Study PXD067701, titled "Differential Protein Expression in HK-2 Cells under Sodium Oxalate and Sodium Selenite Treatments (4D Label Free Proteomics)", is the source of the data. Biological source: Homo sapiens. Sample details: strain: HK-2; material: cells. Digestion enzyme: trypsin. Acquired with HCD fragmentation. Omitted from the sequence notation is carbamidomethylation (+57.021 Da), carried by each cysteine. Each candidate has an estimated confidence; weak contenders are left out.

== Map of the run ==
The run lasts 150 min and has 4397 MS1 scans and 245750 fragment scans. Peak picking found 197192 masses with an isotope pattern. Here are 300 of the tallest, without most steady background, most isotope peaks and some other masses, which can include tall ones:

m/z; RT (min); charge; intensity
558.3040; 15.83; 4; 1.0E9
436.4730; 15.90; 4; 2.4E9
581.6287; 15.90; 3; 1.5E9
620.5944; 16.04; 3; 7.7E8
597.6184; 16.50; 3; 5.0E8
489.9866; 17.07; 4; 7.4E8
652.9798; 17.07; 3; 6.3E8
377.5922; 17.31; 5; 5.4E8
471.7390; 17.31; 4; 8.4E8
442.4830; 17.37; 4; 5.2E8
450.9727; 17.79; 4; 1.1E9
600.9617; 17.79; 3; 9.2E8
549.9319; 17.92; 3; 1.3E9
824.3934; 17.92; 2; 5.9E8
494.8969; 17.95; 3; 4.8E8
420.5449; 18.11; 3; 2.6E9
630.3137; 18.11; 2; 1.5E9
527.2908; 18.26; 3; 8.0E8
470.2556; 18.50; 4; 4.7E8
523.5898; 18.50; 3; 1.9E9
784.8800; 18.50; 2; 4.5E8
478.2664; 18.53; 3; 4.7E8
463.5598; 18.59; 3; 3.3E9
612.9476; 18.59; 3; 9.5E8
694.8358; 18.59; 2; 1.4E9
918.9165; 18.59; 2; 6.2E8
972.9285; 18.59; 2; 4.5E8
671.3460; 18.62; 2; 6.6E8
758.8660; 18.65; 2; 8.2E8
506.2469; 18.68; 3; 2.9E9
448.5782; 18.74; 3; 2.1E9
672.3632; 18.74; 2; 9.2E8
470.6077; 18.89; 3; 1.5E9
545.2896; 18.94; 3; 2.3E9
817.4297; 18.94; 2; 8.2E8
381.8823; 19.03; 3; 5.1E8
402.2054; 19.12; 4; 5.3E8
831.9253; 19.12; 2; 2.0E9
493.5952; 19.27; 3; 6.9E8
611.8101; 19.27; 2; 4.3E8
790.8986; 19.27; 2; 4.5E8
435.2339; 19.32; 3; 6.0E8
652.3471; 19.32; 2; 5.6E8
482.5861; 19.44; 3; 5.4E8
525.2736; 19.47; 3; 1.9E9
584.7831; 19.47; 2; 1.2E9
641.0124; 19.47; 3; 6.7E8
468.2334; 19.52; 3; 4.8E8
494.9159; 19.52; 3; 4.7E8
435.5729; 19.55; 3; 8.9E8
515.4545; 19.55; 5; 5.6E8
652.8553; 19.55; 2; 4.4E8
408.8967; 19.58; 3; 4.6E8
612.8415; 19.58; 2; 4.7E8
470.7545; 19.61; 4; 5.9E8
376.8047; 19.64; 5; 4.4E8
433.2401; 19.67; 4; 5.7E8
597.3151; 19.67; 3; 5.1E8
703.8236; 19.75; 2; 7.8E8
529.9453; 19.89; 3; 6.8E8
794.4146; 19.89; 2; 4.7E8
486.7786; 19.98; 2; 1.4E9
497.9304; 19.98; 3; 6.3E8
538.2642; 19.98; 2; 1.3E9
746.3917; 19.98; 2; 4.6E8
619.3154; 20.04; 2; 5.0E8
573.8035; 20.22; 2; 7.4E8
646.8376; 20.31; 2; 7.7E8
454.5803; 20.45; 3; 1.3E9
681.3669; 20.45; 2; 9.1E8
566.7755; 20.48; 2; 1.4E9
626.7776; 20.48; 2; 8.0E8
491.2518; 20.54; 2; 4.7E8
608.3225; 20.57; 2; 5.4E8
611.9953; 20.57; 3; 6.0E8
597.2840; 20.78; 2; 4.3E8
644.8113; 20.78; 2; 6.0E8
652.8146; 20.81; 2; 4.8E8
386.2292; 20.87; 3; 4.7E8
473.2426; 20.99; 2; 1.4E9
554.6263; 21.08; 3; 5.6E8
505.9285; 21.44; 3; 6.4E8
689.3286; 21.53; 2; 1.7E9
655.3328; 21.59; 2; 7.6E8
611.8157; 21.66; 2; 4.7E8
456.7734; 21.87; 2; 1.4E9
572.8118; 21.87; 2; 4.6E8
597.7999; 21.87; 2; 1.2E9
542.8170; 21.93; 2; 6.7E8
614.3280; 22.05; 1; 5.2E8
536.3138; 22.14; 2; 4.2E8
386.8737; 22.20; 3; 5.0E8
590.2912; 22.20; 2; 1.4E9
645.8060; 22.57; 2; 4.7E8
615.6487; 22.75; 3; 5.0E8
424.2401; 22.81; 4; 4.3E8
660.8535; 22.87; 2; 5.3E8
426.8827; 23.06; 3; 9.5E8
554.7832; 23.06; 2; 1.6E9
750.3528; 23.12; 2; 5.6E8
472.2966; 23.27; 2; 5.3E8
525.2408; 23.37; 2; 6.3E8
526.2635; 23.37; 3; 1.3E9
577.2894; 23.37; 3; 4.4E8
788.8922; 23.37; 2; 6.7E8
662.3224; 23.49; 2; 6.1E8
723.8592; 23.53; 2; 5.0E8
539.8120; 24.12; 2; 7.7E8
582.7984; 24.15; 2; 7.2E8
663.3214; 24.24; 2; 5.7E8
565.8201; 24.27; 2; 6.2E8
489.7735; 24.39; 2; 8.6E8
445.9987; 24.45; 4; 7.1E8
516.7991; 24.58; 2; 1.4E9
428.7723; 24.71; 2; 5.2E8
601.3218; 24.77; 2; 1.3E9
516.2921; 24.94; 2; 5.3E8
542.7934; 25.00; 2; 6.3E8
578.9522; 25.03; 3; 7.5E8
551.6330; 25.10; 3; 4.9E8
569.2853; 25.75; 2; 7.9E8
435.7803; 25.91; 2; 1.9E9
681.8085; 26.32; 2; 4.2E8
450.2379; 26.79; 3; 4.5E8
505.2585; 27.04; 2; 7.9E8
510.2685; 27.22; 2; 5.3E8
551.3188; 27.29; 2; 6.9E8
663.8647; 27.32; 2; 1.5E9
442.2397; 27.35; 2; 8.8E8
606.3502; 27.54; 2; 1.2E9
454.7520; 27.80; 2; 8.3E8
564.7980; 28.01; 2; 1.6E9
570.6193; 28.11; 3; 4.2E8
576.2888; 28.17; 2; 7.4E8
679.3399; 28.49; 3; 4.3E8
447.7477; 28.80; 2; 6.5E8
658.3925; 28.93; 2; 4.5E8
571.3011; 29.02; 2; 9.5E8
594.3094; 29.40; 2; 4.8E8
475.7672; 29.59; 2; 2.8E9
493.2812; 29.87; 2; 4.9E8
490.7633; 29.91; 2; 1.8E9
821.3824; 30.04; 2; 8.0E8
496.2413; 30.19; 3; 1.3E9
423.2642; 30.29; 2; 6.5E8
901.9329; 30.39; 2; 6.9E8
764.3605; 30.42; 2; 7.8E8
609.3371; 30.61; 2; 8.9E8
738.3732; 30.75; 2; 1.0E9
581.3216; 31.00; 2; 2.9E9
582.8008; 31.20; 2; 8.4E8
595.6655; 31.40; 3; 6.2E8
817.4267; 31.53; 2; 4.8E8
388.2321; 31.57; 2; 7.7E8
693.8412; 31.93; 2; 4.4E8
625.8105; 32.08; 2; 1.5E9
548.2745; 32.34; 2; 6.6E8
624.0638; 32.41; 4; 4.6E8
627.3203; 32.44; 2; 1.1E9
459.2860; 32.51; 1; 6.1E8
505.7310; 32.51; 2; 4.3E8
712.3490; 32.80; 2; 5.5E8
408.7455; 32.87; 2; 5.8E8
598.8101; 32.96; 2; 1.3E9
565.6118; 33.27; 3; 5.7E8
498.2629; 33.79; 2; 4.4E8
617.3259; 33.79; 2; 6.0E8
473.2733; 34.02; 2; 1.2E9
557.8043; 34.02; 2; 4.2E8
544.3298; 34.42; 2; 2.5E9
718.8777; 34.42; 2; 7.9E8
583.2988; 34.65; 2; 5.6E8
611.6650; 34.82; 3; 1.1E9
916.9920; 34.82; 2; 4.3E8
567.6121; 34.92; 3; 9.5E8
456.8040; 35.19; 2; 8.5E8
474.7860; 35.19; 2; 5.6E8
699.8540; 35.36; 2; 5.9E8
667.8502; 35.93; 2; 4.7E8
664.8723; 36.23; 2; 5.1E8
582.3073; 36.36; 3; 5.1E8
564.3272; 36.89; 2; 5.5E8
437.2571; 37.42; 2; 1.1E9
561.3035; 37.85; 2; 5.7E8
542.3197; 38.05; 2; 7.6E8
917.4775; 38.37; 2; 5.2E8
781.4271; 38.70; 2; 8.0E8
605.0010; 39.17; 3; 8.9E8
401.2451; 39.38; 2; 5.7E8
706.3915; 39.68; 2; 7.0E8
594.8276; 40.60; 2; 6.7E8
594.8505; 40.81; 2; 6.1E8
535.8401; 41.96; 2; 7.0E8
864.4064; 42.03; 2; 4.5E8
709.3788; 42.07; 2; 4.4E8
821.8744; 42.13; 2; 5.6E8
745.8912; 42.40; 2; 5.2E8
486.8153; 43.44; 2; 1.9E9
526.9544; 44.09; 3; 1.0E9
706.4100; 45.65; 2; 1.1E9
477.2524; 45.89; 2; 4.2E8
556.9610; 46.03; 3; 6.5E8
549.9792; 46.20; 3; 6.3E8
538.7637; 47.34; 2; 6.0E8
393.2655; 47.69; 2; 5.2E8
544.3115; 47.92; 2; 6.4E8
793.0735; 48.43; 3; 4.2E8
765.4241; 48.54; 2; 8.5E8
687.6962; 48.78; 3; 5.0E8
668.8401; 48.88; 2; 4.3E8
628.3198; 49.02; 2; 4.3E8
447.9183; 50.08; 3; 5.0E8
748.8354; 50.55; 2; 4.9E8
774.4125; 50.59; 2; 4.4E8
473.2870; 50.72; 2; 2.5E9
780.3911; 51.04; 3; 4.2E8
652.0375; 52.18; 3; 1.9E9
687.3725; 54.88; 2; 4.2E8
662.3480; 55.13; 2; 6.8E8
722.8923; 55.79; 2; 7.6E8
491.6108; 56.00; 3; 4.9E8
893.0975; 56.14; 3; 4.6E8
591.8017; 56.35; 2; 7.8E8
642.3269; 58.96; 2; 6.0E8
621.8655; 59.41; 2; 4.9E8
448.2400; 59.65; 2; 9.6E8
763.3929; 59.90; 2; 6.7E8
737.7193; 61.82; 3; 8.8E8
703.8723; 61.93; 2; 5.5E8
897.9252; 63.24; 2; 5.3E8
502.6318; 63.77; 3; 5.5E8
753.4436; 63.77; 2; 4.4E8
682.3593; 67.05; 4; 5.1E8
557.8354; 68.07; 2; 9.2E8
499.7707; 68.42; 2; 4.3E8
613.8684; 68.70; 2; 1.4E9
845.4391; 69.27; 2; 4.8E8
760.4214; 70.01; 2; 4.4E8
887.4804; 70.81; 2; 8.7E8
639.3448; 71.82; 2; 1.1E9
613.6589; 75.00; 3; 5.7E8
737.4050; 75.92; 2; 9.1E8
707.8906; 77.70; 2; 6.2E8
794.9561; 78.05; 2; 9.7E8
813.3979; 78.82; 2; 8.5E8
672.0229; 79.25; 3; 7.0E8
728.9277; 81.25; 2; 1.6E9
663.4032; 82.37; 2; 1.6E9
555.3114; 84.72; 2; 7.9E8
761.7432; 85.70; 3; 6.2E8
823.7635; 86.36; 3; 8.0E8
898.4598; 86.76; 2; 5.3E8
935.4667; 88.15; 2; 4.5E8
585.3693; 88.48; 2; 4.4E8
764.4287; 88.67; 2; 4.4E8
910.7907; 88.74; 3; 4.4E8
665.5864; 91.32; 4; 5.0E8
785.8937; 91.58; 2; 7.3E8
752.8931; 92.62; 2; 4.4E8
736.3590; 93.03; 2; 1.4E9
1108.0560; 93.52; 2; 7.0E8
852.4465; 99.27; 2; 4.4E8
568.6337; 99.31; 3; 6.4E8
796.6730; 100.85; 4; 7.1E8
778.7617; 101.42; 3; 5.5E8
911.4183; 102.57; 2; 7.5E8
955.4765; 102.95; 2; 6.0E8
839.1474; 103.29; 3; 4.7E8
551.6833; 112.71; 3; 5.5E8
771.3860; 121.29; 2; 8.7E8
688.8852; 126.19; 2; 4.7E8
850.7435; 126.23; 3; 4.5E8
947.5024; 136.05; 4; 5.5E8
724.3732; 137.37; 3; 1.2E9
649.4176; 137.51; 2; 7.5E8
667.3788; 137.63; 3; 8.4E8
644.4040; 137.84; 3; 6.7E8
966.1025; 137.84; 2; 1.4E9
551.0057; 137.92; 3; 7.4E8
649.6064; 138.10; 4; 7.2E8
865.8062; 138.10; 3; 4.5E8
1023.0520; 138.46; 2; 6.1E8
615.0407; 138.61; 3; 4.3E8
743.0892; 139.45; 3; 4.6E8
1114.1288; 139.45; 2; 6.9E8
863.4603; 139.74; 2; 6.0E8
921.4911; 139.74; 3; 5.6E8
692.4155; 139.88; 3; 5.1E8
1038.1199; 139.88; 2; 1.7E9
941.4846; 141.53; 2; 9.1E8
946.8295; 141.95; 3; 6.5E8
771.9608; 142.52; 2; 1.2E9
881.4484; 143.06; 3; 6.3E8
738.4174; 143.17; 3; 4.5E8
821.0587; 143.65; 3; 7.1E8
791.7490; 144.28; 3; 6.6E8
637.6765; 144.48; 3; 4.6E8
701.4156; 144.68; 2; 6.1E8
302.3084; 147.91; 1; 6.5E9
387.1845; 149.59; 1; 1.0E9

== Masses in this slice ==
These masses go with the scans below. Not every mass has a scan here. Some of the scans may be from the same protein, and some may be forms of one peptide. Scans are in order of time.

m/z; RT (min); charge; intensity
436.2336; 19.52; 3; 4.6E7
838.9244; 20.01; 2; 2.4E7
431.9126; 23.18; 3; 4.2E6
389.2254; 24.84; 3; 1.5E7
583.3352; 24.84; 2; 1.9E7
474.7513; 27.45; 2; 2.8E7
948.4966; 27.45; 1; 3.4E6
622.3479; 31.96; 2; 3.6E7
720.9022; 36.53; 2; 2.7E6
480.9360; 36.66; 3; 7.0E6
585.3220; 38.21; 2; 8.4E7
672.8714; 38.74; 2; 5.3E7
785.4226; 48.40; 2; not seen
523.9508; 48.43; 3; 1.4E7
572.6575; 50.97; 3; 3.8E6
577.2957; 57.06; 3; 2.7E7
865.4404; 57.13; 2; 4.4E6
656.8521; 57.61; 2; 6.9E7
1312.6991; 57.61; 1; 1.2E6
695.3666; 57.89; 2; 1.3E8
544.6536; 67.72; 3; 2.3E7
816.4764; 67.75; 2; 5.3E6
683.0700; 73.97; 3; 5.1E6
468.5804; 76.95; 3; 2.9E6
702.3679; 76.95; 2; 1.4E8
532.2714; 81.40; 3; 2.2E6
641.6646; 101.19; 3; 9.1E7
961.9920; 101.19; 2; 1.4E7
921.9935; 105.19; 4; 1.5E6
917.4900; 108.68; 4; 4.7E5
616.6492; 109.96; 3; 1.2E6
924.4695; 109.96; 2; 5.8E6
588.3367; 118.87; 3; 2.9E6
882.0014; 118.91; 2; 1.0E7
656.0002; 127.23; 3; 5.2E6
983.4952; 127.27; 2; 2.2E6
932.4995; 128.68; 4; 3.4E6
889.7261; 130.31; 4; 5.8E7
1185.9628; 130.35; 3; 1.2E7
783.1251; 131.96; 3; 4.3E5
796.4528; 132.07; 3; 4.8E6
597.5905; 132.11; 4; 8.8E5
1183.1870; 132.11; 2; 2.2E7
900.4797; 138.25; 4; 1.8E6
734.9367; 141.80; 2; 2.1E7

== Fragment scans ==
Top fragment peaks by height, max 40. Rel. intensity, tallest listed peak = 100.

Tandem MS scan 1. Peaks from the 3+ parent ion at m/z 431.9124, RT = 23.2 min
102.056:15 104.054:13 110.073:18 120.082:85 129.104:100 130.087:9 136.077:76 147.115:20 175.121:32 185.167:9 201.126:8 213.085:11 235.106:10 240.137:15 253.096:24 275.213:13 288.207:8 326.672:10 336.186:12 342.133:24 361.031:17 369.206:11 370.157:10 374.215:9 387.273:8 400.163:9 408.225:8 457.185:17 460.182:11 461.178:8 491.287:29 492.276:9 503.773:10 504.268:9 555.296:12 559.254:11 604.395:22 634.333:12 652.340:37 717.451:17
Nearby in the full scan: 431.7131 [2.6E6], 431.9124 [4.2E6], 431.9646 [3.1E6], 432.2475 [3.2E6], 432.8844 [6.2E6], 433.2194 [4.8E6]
Candidates, best first:
  QDAYVLLSEKK [leaning]
Annotation:
mz,ion
147.115,y1
275.213,y2
491.287,y4
717.451,y6
129.104,y1-H2O
130.087,y1-NH3
460.182,b4-H2O
559.254,b5-H2O
102.056,E immonium
136.077,Y immonium

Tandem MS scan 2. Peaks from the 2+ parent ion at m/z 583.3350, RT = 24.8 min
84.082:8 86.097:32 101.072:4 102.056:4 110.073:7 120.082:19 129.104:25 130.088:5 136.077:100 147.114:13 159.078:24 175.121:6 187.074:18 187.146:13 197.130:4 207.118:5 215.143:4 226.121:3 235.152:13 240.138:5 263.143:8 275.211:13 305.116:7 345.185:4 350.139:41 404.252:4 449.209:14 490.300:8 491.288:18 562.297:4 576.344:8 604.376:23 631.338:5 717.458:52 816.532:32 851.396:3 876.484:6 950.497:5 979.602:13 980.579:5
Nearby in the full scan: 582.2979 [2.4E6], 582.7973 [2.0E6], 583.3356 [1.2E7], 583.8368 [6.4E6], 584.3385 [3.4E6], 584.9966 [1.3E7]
Candidates, best first:
  DAYVLLSEKK [confident]
Annotation:
mz,ion
147.114,y1
275.211,y2
404.252,y3
491.288,y4
604.376,y5
717.458,y6
816.532,y7
979.602,y8
490.300,y8^2
187.074,b2
350.139,b3
449.209,b4
562.297,b5
129.104,y1-H2O
130.088,y1-NH3
159.078,a2
263.143,int YV
84.082,K-NH3 immonium
86.097,L/I immonium
102.056,E immonium
136.077,Y immonium

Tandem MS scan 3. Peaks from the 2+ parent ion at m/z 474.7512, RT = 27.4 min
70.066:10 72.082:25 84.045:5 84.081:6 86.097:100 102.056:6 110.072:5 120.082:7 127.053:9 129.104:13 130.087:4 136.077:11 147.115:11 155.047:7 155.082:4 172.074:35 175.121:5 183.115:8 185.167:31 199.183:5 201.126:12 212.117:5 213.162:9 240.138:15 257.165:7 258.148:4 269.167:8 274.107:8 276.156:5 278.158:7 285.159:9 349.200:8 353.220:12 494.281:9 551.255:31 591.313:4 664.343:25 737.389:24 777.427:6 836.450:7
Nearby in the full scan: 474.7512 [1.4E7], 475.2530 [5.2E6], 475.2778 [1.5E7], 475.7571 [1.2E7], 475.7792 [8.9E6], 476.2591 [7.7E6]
Candidates, best first:
  GNIISDAMK [confident]
Annotation:
mz,ion
147.115,y1
278.158,y2
551.255,y5
664.343,y6
777.427,y7
172.074,b2
285.159,b3
129.104,y1-H2O
130.087,y1-NH3
155.047,b2-NH3
257.165,a3
183.115,int IS-H2O
201.126,int IS
274.107,int SDA
84.081,K-NH3 immonium
86.097,L/I immonium

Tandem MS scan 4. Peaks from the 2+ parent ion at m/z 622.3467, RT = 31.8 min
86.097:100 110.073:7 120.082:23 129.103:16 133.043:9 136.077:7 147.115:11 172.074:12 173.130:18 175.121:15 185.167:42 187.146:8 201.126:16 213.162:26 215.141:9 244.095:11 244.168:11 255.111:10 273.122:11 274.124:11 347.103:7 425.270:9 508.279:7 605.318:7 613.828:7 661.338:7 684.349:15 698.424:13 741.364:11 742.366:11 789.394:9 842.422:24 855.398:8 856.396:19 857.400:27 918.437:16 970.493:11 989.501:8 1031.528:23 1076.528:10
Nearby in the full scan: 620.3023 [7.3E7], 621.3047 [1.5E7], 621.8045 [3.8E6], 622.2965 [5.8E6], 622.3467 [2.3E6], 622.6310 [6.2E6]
Candidates, best first:
  VIIEQSWGSPK [confident]
Annotation:
mz,ion
147.115,y1
244.168,y2
661.338,y6
789.394,y7
918.437,y8
1031.528,y9
213.162,b2
129.103,y1-H2O
185.167,a2
613.828,parent-NH3^2
86.097,L/I immonium

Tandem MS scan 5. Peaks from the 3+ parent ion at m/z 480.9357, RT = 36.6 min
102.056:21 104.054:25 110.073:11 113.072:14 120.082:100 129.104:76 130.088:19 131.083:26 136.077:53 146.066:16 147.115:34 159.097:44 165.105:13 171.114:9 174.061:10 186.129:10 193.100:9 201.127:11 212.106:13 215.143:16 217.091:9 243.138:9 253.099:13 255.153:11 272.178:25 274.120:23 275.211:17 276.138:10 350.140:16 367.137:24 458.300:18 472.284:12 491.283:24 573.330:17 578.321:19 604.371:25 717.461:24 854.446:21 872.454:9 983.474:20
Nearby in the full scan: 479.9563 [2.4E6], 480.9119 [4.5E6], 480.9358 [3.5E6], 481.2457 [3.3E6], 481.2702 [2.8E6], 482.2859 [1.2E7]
Against scan 2, the neutral mass is about 275.13 Da heavier. Shared peaks include scan 2's y1, y2, y4, y5 and y6.
Candidates, best first:
  FQDAYVLLSEKK [confident]
Annotation:
mz,ion
147.115,y1
275.211,y2
491.283,y4
604.371,y5
717.461,y6
276.138,b2
129.104,y1-H2O
130.088,y1-NH3
350.140,int DAY
102.056,E immonium
120.082,F immonium
136.077,Y immonium

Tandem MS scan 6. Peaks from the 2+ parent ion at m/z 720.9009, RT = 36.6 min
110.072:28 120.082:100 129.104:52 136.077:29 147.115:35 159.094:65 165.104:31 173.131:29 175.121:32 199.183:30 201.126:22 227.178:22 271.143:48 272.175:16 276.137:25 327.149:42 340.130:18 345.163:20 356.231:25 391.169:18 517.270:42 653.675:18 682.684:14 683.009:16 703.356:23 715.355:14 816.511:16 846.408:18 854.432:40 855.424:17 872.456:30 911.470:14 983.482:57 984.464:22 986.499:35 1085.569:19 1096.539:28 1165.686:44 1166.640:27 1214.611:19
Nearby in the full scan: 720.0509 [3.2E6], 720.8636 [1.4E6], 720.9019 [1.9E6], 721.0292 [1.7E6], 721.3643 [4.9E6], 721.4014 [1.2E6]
Candidates, best first:
  LIEVNGQNVEGLR [leaning]
Annotation:
mz,ion
175.121,y1
872.456,y8
986.499,y9
1085.569,y10
1214.611,y11
227.178,b2
855.424,y8-NH3
199.183,a2

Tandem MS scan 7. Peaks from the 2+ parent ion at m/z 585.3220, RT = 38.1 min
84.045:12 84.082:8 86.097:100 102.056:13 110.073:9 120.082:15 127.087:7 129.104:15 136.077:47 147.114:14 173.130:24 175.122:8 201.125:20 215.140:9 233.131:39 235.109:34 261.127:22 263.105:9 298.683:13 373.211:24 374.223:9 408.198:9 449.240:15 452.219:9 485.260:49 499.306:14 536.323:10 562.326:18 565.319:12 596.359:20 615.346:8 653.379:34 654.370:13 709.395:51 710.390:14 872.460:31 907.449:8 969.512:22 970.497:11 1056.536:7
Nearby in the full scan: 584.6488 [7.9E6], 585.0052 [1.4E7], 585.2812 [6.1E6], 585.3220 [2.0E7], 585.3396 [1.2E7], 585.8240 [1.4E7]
Candidates, best first:
  ISPYFINTSK [confident]
Annotation:
mz,ion
147.114,y1
449.240,y4
562.326,y5
709.395,y6
872.460,y7
969.512,y8
485.260,y8^2
201.125,b2
129.104,y1-H2O
173.130,a2
233.131,int PY-CO
261.127,int PY
408.198,int PYF
84.082,K-NH3 immonium
86.097,L/I immonium
120.082,F immonium
136.077,Y immonium

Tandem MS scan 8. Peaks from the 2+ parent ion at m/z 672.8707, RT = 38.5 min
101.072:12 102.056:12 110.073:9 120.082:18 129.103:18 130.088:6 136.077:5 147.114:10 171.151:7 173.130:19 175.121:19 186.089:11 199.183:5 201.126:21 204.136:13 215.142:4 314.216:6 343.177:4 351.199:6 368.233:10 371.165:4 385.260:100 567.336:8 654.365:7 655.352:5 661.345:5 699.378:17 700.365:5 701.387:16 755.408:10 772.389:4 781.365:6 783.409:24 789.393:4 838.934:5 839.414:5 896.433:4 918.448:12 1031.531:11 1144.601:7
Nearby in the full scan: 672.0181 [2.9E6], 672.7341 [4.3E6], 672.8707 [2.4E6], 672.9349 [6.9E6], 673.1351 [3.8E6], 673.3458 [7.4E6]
Compared with scan 4, the neutral mass is about 101.05 Da heavier. Shared peaks include scan 4's y1, y6, y7, y8 and y9. Shifted by that mass: that scan's b2 to 314.216 (b3 here).
Candidates, best first:
  TVIIEQSWGSPK [fairly confident]
Annotation:
mz,ion
147.114,y1
661.345,y6
789.393,y7
918.448,y8
1031.531,y9
1144.601,y10
201.126,b2
314.216,b3
129.103,y1-H2O
130.088,y1-NH3
173.130,a2
101.072,Q immonium
102.056,E immonium

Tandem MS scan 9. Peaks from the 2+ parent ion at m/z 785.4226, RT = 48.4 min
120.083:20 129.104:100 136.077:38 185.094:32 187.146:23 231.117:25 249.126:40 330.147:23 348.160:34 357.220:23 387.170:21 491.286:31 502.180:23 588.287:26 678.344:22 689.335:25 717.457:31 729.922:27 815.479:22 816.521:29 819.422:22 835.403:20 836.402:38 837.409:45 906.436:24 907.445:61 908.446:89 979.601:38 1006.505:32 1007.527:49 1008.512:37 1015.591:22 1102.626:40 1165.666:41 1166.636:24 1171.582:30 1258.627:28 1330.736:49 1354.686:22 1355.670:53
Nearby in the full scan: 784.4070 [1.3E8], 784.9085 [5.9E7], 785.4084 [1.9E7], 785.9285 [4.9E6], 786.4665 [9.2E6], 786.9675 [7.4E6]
Compared with scan 2, this peptide measures about 404.18 Da heavier. Shared peaks include scan 2's y4, y6, y7 and y8.
Candidates, best first:
  EFQDAYVLLSEKK [fairly confident]
Annotation:
mz,ion
491.286,y4
717.457,y6
816.521,y7
979.601,y8
1165.666,y10
129.104,y1-H2O
387.170,b3-H2O
249.126,a2
120.083,F immonium
136.077,Y immonium

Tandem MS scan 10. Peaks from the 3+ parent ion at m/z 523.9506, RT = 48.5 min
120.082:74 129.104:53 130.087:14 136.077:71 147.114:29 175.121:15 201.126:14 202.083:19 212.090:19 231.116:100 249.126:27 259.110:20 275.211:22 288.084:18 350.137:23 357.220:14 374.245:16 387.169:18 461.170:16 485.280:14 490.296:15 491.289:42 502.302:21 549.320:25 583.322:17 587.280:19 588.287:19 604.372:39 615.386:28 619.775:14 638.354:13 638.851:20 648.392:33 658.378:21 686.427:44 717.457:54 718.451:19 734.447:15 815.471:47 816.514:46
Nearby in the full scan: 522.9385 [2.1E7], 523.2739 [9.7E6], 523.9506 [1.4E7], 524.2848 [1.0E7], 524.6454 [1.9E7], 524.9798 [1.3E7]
Same neutral mass as scan 9, in a different charge state and at about the same time. The peaks in common include that scan's y4, y6 and y7.
Candidates, best first:
  EFQDAYVLLSEKK [confident]
Annotation:
mz,ion
147.114,y1
275.211,y2
491.289,y4
604.372,y5
717.457,y6
816.514,y7
490.296,y8^2
583.322,y10^2
129.104,y1-H2O
130.087,y1-NH3
638.354,y11-H2O^2
638.851,y11-NH3^2
259.110,b2-H2O
387.169,b3-H2O
249.126,a2
201.126,int LS
350.137,int DAY
120.082,F immonium
136.077,Y immonium

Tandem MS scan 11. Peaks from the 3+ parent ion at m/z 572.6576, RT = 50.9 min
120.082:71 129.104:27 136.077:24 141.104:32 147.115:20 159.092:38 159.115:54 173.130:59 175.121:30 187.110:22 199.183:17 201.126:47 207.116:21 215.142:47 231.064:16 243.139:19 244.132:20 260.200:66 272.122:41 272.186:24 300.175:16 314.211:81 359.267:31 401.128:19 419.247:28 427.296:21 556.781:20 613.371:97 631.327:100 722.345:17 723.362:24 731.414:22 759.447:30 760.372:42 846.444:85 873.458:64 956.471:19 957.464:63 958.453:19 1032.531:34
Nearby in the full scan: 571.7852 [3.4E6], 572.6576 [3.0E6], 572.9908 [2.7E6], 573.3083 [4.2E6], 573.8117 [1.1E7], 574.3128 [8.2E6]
Candidates, best first:
  TVIIEQSWGSPK[+43.0058]VTK [doubtful]
Annotation:
mz,ion
147.115,y1
759.447,y7
201.126,b2
314.211,b3
427.296,b4
129.104,y1-H2O
173.130,a2
159.092,W immonium

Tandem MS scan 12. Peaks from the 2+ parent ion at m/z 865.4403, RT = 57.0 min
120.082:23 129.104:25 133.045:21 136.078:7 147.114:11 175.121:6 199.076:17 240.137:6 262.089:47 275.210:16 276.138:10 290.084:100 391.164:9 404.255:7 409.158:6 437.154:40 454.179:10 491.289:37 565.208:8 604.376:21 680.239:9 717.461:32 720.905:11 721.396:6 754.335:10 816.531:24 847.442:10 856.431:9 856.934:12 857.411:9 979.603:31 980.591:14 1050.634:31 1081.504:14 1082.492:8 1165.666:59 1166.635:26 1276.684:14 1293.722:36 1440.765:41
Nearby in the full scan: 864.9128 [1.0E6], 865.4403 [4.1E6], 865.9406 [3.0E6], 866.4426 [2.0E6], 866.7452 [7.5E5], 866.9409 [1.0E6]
Relative to scan 9, the neutral mass is about 160.04 Da heavier. Shared peaks include scan 9's y4, y6, y7, y8 and y10.
Candidates, best first:
  CEFQDAYVLLSEKK [confident]
Annotation:
mz,ion
147.114,y1
275.210,y2
404.255,y3
491.289,y4
604.376,y5
717.461,y6
816.531,y7
979.603,y8
1050.634,y9
1165.666,y10
1293.722,y11
1440.765,y12
720.905,y12^2
290.084,b2
437.154,b3
565.208,b4
680.239,b5
129.104,y1-H2O
1276.684,y11-NH3
133.045,a1
262.089,a2
409.158,a3
856.431,parent-H2O^2
856.934,parent-NH3^2
276.138,int FQ
391.164,int FQD
120.082,F immonium
136.078,Y immonium

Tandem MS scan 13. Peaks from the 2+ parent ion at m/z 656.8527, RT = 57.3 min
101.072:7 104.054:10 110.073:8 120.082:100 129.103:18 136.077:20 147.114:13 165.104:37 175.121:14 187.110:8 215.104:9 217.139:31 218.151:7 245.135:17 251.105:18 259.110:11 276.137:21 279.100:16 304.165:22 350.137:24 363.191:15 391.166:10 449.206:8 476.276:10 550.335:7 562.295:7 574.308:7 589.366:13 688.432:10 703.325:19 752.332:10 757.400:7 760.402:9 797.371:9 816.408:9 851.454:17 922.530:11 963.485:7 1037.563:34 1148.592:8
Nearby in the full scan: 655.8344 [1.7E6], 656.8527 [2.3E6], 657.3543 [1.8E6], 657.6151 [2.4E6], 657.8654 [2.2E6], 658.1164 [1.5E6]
Relative to scan 5, this peptide measures about 128.09 Da lighter. The peaks in common include scan 5's b2 and y1. Moved by the same mass: scan 5's y4 to 363.191 (y3 here), y5 to 476.276 (y4 here), y6 to 589.366 (y5 here).
Candidates, best first:
  FQDAYVLLSEK [confident]
Annotation:
mz,ion
147.114,y1
363.191,y3
476.276,y4
589.366,y5
688.432,y6
922.530,y8
1037.563,y9
276.137,b2
391.166,b3
129.103,y1-H2O
1148.592,y10-NH3
574.308,y10-H2O^2
259.110,b2-NH3
350.137,int DAY
449.206,int DAYV
101.072,Q immonium
120.082,F immonium
136.077,Y immonium

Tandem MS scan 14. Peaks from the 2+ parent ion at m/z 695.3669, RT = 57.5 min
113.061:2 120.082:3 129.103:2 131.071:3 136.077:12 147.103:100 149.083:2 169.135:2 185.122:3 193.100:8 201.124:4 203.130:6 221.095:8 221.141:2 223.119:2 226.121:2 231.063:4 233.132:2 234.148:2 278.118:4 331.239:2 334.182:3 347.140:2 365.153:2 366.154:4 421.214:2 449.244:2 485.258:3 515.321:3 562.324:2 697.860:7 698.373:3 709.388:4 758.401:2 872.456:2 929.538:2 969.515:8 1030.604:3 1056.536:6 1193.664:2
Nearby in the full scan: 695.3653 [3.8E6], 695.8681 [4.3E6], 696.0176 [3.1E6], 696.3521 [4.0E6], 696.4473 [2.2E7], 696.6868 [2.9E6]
Compared with scan 7, the neutral mass is about 220.09 Da heavier. Recurring here: scan 7's y4, y5, y6, y7, y8 and y8^2. Moved by the same mass: scan 7's b2 to 421.214 (b4 here).
Candidates, best first:
  GYISPYFINTSK [confident]
Annotation:
mz,ion
234.148,y2
449.244,y4
562.324,y5
709.388,y6
872.456,y7
969.515,y8
485.258,y8^2
1056.536,y9
221.095,b2
334.182,b3
421.214,b4
129.103,y1-H2O
193.100,a2
120.082,F immonium
136.077,Y immonium

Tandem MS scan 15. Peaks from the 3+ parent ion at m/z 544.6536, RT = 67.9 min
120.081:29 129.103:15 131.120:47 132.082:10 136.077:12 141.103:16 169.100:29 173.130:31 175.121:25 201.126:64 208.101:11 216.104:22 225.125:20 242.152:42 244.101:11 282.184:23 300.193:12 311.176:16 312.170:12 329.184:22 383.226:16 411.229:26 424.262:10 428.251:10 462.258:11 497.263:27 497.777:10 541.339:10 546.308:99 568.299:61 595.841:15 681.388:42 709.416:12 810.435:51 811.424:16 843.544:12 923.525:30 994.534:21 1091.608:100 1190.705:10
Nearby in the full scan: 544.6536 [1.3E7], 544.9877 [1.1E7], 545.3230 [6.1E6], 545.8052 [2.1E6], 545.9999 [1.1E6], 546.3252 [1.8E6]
Candidates, best first:
  IQSIVPALEIANAHR [confident]
Annotation:
mz,ion
175.121,y1
497.263,y4
568.299,y5
681.388,y6
810.435,y7
923.525,y8
462.258,y8^2
994.534,y9
497.777,y9^2
1091.608,y10
546.308,y10^2
595.841,y11^2
242.152,b2
329.184,b3
541.339,b5
709.416,b7
225.125,b2-NH3
311.176,b3-H2O
424.262,b4-H2O
141.103,int PA-CO
169.100,int PA
173.130,int SI-CO
201.126,int SI
282.184,int PAL
300.193,int SIV
411.229,int PALE
428.251,int QSIV

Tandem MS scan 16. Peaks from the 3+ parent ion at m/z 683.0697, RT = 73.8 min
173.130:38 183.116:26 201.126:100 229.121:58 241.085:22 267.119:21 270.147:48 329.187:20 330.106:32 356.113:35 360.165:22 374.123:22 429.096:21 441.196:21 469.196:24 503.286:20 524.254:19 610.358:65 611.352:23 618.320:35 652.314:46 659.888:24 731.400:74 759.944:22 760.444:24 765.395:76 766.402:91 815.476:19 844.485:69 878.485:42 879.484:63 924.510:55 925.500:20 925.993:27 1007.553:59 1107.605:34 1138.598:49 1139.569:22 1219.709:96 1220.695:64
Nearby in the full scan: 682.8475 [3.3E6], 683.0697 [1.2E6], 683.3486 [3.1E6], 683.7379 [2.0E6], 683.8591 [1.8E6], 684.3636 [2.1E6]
Candidates, best first:
  ISSIQSIVPALEIANAHRK [tentative]
Annotation:
mz,ion
1219.709,y11
610.358,y11^2
659.888,y12^2
759.944,y14^2
201.126,b2
815.476,y15-NH3^2
183.116,b2-H2O
270.147,b3-H2O
1220.695,b12-H2O
173.130,a2
329.187,int SIQ
760.444,y14^2 13C

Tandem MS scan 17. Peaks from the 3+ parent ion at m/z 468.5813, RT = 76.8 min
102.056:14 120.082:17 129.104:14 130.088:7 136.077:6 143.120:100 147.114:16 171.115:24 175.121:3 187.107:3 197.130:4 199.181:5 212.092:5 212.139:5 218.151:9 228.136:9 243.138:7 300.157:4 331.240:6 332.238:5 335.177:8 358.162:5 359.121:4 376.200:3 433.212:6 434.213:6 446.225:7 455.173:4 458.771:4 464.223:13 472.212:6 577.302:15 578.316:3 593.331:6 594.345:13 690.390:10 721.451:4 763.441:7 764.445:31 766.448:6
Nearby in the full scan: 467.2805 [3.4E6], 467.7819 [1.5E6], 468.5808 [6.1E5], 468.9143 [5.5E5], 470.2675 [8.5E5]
Candidates, best first:
  LNDELEIIEGMK [confident]
Annotation:
mz,ion
147.114,y1
335.177,y3
464.223,y4
577.302,y5
690.390,y6
228.136,b2
472.212,b4
129.104,y1-H2O
130.088,y1-NH3
455.173,b4-NH3
300.157,int IEG
358.162,int DEL
359.121,int NDE
102.056,E immonium

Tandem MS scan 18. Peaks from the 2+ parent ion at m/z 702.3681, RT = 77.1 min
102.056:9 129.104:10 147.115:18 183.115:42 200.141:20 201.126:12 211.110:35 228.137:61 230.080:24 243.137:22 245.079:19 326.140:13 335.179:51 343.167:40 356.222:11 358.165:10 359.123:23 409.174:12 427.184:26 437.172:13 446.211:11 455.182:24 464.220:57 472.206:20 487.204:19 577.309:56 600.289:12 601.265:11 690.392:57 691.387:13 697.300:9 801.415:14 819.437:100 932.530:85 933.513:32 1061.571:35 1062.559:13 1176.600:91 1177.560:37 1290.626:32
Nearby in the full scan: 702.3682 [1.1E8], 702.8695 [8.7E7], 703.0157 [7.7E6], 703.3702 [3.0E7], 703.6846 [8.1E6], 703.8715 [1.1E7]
The same neutral mass as scan 17, at another charge and at about the same time. Shared peaks include scan 17's b2, b4, y1, y3, y4, y5 and y6.
Candidates, best first:
  LNDELEIIEGMK [confident]
Annotation:
mz,ion
147.115,y1
335.179,y3
464.220,y4
577.309,y5
690.392,y6
819.437,y7
932.530,y8
1061.571,y9
1176.600,y10
1290.626,y11
228.137,b2
343.167,b3
472.206,b4
129.104,y1-H2O
446.211,y4-H2O
801.415,y7-H2O
211.110,b2-NH3
326.140,b3-NH3
455.182,b4-NH3
697.300,b6-NH3
200.141,a2
230.080,int ND
243.137,int EL
245.079,int DE
356.222,int LEI
358.165,int DEL
359.123,int NDE
102.056,E immonium

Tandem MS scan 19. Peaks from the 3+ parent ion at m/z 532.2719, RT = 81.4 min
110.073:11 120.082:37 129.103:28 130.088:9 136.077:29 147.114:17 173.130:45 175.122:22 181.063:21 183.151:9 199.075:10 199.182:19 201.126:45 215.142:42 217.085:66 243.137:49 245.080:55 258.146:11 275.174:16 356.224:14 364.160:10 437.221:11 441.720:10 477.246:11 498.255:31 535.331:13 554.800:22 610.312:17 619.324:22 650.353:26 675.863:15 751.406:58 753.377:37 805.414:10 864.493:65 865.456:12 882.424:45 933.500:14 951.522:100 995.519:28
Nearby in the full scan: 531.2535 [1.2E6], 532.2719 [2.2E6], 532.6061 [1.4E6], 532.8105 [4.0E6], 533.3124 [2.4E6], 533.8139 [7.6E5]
Candidates, best first:
  DELEIIEGMKFDR [confident]
Annotation:
mz,ion
175.122,y1
437.221,y3
753.377,y6
882.424,y7
441.720,y7^2
995.519,y8
498.255,y8^2
554.800,y9^2
619.324,y10^2
675.863,y11^2
245.080,b2
610.312,y10-H2O^2
217.085,a2
356.224,int LEI
120.082,F immonium

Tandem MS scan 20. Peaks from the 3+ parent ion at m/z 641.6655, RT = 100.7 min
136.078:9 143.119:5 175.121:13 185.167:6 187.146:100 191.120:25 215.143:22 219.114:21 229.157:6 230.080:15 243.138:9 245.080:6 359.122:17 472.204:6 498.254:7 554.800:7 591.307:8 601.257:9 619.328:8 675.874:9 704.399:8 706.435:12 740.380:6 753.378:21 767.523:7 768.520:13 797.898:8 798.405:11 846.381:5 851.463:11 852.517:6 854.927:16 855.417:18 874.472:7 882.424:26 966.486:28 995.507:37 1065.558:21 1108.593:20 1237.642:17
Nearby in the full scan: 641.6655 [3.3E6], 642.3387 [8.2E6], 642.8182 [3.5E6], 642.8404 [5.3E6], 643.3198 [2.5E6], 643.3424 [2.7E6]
Compared with scan 19, the neutral mass is about 328.18 Da heavier. Shared peaks include that scan's y1, y6, y7, y8, y8^2, y9^2, y10^2 and y11^2.
Candidates, best first:
  TLNDELEIIEGMKFDR [confident]
Annotation:
mz,ion
175.121,y1
219.114,y3^2
753.378,y6
882.424,y7
995.507,y8
498.254,y8^2
1108.593,y9
554.800,y9^2
1237.642,y10
619.328,y10^2
675.874,y11^2
740.380,y12^2
797.898,y13^2
854.927,y14^2
215.143,b2
187.146,a2
230.080,int ND
243.138,int EL
245.080,int DE
359.122,int NDE
798.405,y13^2 13C

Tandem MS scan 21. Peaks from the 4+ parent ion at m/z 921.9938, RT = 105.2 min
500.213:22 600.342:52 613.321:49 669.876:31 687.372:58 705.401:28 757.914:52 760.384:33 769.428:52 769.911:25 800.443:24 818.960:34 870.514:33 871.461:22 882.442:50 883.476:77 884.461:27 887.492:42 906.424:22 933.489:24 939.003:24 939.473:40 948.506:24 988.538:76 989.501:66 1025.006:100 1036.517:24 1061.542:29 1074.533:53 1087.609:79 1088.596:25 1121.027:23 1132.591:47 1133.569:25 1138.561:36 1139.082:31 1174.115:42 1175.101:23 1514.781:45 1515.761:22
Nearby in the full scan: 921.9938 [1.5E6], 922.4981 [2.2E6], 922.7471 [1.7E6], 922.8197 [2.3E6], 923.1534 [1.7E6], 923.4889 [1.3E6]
Candidates, best first:
  KQSKPVTTPEEIAQVATISAN[+0.9840]GDKEIGNIISDAMK [tentative]
Annotation:
mz,ion
948.506,y9
882.442,y17^2
989.501,y19^2
1025.006,y20^2
1074.533,y21^2
1138.561,y22^2
1174.115,y23^2
870.514,b8
613.321,b11^2
669.876,b12^2
705.401,b13^2
769.428,b14^2
818.960,b15^2
760.384,y7-NH3
1175.101,b23-H2O^2

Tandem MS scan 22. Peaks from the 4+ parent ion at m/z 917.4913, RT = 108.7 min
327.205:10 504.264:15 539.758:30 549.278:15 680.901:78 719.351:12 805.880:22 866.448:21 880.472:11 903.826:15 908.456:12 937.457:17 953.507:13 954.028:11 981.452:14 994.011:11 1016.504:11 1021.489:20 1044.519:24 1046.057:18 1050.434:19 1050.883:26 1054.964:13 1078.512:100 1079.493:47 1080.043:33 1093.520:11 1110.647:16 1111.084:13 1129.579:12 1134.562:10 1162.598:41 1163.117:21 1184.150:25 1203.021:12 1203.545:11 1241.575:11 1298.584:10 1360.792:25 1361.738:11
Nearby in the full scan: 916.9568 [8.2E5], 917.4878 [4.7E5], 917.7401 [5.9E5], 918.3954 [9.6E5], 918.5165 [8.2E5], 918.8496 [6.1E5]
Candidates, best first:
  QSKPVTTPEEIAQVATISAN[-17.0265]GDKEIGNIISDAMKK [doubtful]
  QSKPVTTPEEIAQVATISANGDKEIGN[-17.0265]IISDAMKK [doubtful]
Annotation (top candidate):
mz,ion
937.457,y18^2
994.011,y19^2
1044.519,y20^2
1080.043,y21^2
1129.579,y22^2
549.278,b10^2
1016.504,b20-NH3^2

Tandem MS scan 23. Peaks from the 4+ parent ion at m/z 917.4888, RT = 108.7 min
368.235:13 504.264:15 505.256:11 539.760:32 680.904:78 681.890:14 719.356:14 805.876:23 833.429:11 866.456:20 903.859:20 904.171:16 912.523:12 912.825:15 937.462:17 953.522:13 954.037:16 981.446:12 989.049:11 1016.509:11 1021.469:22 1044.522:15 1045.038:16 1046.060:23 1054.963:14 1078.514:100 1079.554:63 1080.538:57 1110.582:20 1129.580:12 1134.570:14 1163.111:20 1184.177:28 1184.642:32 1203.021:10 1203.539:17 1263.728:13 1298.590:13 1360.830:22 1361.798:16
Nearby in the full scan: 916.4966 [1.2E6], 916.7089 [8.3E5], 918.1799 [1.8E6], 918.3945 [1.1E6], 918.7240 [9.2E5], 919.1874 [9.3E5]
Candidates, best first:
  QSKPVTTPEEIAQVATISAN[-17.0265]GDKEIGNIISDAMKK [doubtful]
  QSKPVTTPEEIAQVATISANGDKEIGN[-17.0265]IISDAMKK [doubtful]
Annotation (top candidate):
mz,ion
937.462,y18^2
1044.522,y20^2
1129.580,y22^2
1079.554,b10-H2O
1080.538,b10-NH3
1016.509,b20-NH3^2
1045.038,b21-NH3^2

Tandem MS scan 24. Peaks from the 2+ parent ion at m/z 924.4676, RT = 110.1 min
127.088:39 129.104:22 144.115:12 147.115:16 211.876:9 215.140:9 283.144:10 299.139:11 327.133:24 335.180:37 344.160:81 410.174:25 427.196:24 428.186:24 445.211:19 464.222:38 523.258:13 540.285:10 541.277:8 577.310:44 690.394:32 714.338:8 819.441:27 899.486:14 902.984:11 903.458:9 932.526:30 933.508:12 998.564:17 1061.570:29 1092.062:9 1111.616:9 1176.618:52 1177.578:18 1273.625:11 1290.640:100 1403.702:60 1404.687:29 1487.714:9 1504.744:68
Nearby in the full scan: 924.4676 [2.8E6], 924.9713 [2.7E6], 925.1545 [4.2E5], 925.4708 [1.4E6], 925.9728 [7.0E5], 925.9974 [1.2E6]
Relative to scan 17, the neutral mass is about 444.20 Da heavier. Shared peaks include scan 17's y1, y3, y4, y5 and y6.
Candidates, best first:
  DGK[+43.0058]TLNDELEIIEGMK [fairly confident]
Annotation:
mz,ion
147.115,y1
335.180,y3
464.222,y4
577.310,y5
690.394,y6
819.441,y7
932.526,y8
1061.570,y9
1290.640,y11
344.160,b3
445.211,b4
129.104,y1-H2O
1273.625,y11-NH3
327.133,b3-NH3
427.196,b4-H2O
428.186,b4-NH3
540.285,b5-H2O
215.140,int TL

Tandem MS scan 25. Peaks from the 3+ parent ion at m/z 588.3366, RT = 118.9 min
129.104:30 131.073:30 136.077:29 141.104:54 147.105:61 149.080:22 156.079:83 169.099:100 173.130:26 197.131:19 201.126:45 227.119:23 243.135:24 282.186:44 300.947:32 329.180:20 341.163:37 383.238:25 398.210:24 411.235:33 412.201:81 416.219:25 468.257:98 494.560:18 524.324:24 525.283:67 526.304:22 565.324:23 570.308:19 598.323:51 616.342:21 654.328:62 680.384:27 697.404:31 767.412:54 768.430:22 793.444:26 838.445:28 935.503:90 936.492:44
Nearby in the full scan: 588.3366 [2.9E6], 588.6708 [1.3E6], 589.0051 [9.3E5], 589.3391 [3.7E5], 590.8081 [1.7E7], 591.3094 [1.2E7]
Candidates, best first:
  ISSIQSIVPALEIANAH [confident]
Annotation:
mz,ion
156.079,y1
227.119,y2
341.163,y3
412.201,y4
525.283,y5
654.328,y6
767.412,y7
838.445,y8
935.503,y9
468.257,y9^2
201.126,b2
616.342,b6
565.324,y11-H2O^2
383.238,b4-H2O
598.323,b6-H2O
173.130,a2
141.104,int PA-CO
169.099,int PA
197.131,int VP
243.135,int LE
282.186,int PAL
416.219,int SSIQ

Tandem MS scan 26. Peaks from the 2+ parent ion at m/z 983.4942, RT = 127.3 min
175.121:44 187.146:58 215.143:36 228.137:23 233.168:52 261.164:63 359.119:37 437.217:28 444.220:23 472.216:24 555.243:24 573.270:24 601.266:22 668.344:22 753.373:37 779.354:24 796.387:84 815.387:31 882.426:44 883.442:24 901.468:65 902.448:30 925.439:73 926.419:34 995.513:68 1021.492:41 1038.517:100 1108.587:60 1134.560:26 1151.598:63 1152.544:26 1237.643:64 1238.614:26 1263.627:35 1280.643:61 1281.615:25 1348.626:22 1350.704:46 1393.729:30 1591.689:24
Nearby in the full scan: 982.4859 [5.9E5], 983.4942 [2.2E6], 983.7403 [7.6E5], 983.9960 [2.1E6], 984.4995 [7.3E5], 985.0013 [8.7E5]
Relative to scan 20, this peptide measures about 43.00 Da heavier. Recurring here: scan 20's b2 and y1. Moved by the same mass: that scan's y6 to 796.387, y7 to 925.439, y8 to 1038.517, y9 to 1151.598, y10 to 1280.643.
Candidates, best first:
  TLNDELEIIEGMK[+43.0058]FDR [fairly confident]
Annotation:
mz,ion
175.121,y1
437.217,y3
796.387,y6
925.439,y7
1038.517,y8
1151.598,y9
1280.643,y10
1393.729,y11
215.143,b2
444.220,b4
815.387,b7
779.354,y6-NH3
1021.492,y8-NH3
1134.560,y9-NH3
1263.627,y10-NH3
753.373,y12-NH3^2
555.243,b5-H2O
187.146,a2
228.137,int LN

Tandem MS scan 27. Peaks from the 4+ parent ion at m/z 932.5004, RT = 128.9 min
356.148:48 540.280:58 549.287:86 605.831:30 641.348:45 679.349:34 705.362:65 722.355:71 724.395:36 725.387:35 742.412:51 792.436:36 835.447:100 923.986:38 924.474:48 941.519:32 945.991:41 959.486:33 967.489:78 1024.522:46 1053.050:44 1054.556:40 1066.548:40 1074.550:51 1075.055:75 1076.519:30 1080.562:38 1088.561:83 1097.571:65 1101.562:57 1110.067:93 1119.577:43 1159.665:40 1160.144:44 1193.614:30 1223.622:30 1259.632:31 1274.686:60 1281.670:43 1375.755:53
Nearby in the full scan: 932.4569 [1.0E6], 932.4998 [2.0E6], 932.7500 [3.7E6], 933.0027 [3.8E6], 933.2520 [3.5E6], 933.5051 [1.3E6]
Candidates, best first:
  QSKPVTTPEEIAQVATISANGDKEIGNIISDAMK[+43.0058]K [doubtful]
Annotation:
mz,ion
722.355,y6
835.447,y7
1119.577,y10
923.986,y17^2
967.489,y18^2
1074.550,y20^2
1110.067,y21^2
1223.622,y23^2
742.412,b7
549.287,b10^2
605.831,b11^2
1281.670,b12
641.348,b12^2
705.362,b13^2
1101.562,y10-H2O
724.395,b7-H2O
725.387,b7-NH3
540.280,b10-H2O^2
1193.614,b11-NH3
1024.522,b20-H2O^2
1053.050,b21-H2O^2
356.148,int PEE
1075.055,y20^2 13C

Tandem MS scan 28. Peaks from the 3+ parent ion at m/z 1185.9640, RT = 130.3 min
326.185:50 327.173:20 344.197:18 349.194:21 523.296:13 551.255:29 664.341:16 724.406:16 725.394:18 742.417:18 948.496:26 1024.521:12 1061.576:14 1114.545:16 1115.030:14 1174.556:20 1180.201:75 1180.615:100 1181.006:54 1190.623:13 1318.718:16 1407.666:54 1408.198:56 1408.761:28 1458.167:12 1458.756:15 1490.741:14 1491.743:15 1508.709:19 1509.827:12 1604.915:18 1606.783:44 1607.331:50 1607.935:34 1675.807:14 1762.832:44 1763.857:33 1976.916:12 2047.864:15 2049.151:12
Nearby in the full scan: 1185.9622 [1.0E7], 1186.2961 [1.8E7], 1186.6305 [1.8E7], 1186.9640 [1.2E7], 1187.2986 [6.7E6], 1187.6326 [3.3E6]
Candidates, best first:
  QSKPVTTPEEIAQVATISANGDKEIGNIISDAMK [fairly confident]
Annotation:
mz,ion
349.194,y3
551.255,y5
664.341,y6
948.496,y9
1061.576,y10
1190.623,y11
1318.718,y12
344.197,b3
742.417,b7
326.185,b3-H2O
327.173,b3-NH3
523.296,b5-NH3
724.406,b7-H2O
725.394,b7-NH3

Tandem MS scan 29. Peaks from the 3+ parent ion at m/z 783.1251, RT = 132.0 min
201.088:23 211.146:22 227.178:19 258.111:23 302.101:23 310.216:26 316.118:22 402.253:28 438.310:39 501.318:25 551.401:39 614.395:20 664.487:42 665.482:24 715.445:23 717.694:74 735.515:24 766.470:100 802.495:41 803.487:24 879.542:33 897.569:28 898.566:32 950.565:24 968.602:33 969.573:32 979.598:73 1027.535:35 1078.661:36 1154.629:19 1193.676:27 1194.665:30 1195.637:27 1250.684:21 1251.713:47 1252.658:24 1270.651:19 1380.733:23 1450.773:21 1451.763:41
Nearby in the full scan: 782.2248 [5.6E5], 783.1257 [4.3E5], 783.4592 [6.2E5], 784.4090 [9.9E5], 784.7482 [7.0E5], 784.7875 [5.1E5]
Candidates, best first:
  KPLVIIAEDVDGEALS[-18.0106]TLVLNR [tentative]
Annotation:
mz,ion
402.253,y3
501.318,y4
614.395,y5
715.445,y6
897.569,y8
968.602,y9
438.310,b4
551.401,b5
664.487,b6
735.515,b7
979.598,b9
1078.661,b10
1193.676,b11
1250.684,b12
1450.773,b14
766.470,y7-H2O
879.542,y8-H2O
950.565,y9-H2O
1252.658,y12-NH3
211.146,b4-NH3^2
201.088,int AE
227.178,int II
258.111,int GEA
302.101,int DGE
310.216,int PLV
316.118,int AED
898.566,y8 13C

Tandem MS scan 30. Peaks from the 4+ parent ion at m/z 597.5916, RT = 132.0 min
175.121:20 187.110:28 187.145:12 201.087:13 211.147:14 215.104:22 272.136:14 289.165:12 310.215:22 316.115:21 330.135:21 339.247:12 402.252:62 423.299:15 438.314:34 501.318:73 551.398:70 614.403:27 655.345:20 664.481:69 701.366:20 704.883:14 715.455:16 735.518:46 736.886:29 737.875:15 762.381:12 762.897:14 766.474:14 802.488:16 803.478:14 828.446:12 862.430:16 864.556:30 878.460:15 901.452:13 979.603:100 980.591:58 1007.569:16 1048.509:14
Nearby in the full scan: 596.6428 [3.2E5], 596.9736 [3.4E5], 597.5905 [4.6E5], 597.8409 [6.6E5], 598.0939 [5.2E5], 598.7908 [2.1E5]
Candidates, best first:
  KPLVIIAEDVDGEALSTLVLNR plus a sodium ion in place of a proton (+21.982 Da), site not determined [fairly confident]
Annotation:
mz,ion
175.121,y1
289.165,y2
402.252,y3
501.318,y4
614.403,y5
715.455,y6
802.488,y7
655.345,y12^2
704.883,y13^2
762.381,y14^2
862.430,y16^2
339.247,b3
438.314,b4
551.398,b5
664.481,b6
735.518,b7
864.556,b8
979.603,b9
701.366,b13^2
736.886,b14^2
272.136,y2-NH3
211.147,b4-NH3^2
828.446,b16-NH3^2
878.460,b17-H2O^2
187.110,int DV-CO
201.087,int AE
215.104,int DV
310.215,int PLV
316.115,int AED
423.299,int PLVI

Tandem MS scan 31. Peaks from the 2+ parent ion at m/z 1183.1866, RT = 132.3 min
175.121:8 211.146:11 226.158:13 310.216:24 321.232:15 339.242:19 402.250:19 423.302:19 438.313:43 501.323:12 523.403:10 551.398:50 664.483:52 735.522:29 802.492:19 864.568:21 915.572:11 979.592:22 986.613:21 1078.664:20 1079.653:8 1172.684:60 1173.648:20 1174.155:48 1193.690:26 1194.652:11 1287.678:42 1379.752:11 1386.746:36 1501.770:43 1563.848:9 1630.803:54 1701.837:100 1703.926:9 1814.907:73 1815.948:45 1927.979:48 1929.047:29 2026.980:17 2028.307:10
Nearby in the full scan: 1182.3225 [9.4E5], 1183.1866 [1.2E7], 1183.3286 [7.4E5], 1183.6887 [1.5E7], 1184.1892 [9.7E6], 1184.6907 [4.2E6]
Compared with scan 30, this peptide measures about 21.98 Da lighter. Recurring here: scan 30's b6, b7, b8, b9, y1, y3, y4 and y7.
Candidates, best first:
  KPLVIIAEDVDGEALSTLVLNR [leaning]
  PKLVIIAEDVDGEALSTLVLNR [doubtful]
Annotation (top candidate):
mz,ion
175.121,y1
402.250,y3
501.323,y4
802.492,y7
915.572,y8
986.613,y9
1172.684,y11
226.158,b2
339.242,b3
438.313,b4
551.398,b5
664.483,b6
735.522,b7
864.568,b8
979.592,b9
1078.664,b10
1193.690,b11
1379.752,b13
321.232,b3-H2O
523.403,a5
211.146,int PL
310.216,int PLV
423.302,int PLVI

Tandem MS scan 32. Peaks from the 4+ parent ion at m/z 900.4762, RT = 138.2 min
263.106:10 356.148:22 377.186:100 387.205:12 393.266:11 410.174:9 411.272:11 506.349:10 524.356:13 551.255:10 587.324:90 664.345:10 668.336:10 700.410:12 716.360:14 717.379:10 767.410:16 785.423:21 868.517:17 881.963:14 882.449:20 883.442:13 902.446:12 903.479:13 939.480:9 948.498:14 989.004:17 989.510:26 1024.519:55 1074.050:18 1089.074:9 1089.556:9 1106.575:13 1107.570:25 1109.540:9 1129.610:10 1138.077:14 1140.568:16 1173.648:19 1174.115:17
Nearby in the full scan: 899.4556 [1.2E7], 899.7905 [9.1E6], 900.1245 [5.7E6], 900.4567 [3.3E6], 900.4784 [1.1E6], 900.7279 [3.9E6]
Candidates, best first:
  [+43.0058]-QSKPVTTPEEIAQVATISANGDKEIGNIISDAMK [doubtful]
  QSK[+43.0058]PVTTPEEIAQVATISANGDKEIGNIISDAMK [doubtful]
Annotation (top candidate):
mz,ion
551.255,y5
664.345,y6
948.498,y9
717.379,y13^2
989.004,y19^2
1024.519,y20^2
1074.050,y21^2
716.360,y21^3
1138.077,y22^2
387.205,b3
785.423,b7
1140.568,b10
903.479,b26^3
767.410,b7-H2O
989.510,b19-NH3^2
356.148,int PEE
668.336,int PEEIAQ

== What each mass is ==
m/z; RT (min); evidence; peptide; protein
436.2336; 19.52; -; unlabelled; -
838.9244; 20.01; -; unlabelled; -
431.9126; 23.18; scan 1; QDAYVLLSEKK (uncertain); HSPD1, if the peptide is right
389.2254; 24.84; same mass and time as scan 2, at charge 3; DAYVLLSEKK; HSPD1
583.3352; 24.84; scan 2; DAYVLLSEKK; HSPD1
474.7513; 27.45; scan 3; GNIISDAMK; HSPD1
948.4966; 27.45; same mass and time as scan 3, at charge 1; GNIISDAMK; HSPD1
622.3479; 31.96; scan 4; VIIEQSWGSPK; HSPD1
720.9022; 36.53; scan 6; LIEVNGQNVEGLR (uncertain); -
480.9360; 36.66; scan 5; FQDAYVLLSEKK; HSPD1
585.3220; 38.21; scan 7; ISPYFINTSK; HSPD1
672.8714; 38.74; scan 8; TVIIEQSWGSPK; HSPD1
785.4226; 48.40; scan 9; EFQDAYVLLSEKK; HSPD1
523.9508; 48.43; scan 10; EFQDAYVLLSEKK; HSPD1
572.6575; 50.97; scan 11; TVIIEQSWGSPK[+43.0058]VTK (only a guess); HSPD1, if the peptide is right
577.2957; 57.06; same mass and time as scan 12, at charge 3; CEFQDAYVLLSEKK; HSPD1
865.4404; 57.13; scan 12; CEFQDAYVLLSEKK; HSPD1
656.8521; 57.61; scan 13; FQDAYVLLSEK; HSPD1
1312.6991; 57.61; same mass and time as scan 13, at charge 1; FQDAYVLLSEK; HSPD1
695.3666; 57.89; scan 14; GYISPYFINTSK; HSPD1
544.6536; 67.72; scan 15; IQSIVPALEIANAHR; HSPD1
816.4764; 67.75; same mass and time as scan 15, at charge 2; IQSIVPALEIANAHR; HSPD1
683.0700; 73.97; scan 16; ISSIQSIVPALEIANAHRK (uncertain); HSPD1, if the peptide is right
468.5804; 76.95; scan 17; LNDELEIIEGMK; HSPD1
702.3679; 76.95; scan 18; LNDELEIIEGMK; HSPD1
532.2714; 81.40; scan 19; DELEIIEGMKFDR; HSPD1
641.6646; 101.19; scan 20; TLNDELEIIEGMKFDR; HSPD1
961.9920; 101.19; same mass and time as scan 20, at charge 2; TLNDELEIIEGMKFDR; HSPD1
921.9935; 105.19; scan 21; KQSKPVTTPEEIAQVATISAN[+0.9840]GDKEIGNIISDAMK (only a guess); HSPD1, if the peptide is right
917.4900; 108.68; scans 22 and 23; QSKPVTTPEEIAQVATISAN[-17.0265]GDKEIGNIISDAMKK (only a guess); HSPD1, if the peptide is right
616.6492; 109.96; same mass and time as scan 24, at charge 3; DGK[+43.0058]TLNDELEIIEGMK; HSPD1
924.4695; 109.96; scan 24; DGK[+43.0058]TLNDELEIIEGMK; HSPD1
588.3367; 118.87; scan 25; ISSIQSIVPALEIANAH; HSPD1
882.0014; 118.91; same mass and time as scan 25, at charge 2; ISSIQSIVPALEIANAH; HSPD1
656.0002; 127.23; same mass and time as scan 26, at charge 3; TLNDELEIIEGMK[+43.0058]FDR; HSPD1
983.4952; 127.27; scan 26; TLNDELEIIEGMK[+43.0058]FDR; HSPD1
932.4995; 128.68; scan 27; QSKPVTTPEEIAQVATISANGDKEIGNIISDAMK[+43.0058]K (only a guess); HSPD1, if the peptide is right
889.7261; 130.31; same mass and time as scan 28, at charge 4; QSKPVTTPEEIAQVATISANGDKEIGNIISDAMK; HSPD1
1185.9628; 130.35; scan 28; QSKPVTTPEEIAQVATISANGDKEIGNIISDAMK; HSPD1
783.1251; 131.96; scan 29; KPLVIIAEDVDGEALS[-18.0106]TLVLNR (uncertain); HSPD1, if the peptide is right
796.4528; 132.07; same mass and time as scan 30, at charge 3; KPLVIIAEDVDGEALSTLVLNR with a sodium ion in place of a proton (+21.982 Da) (unlocalised); HSPD1
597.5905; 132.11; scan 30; KPLVIIAEDVDGEALSTLVLNR + a sodium ion in place of a proton (+21.982 Da) (site open); HSPD1
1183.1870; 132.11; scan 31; KPLVIIAEDVDGEALSTLVLNR (uncertain); HSPD1, if the peptide is right
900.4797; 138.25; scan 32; [+43.0058]-QSKPVTTPEEIAQVATISANGDKEIGNIISDAMK (only a guess); HSPD1, if the peptide is right
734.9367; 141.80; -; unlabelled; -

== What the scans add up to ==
- Scans 2, 3, 4, 5, 7, 8, 9, 10, 12, 13, 14, 15, 17, 18, 19, 20, 24, 25, 26, 28 and 30: 18 peptides of 60 kDa heat shock protein, mitochondrial (HSPD1, P10809). These scans cover residues 61-72, 158-191, 203-233 and 237-290 of its 573 residues. Scans 1, 11, 16, 21, 22, 23, 27, 29, 31 and 32 may belong here too.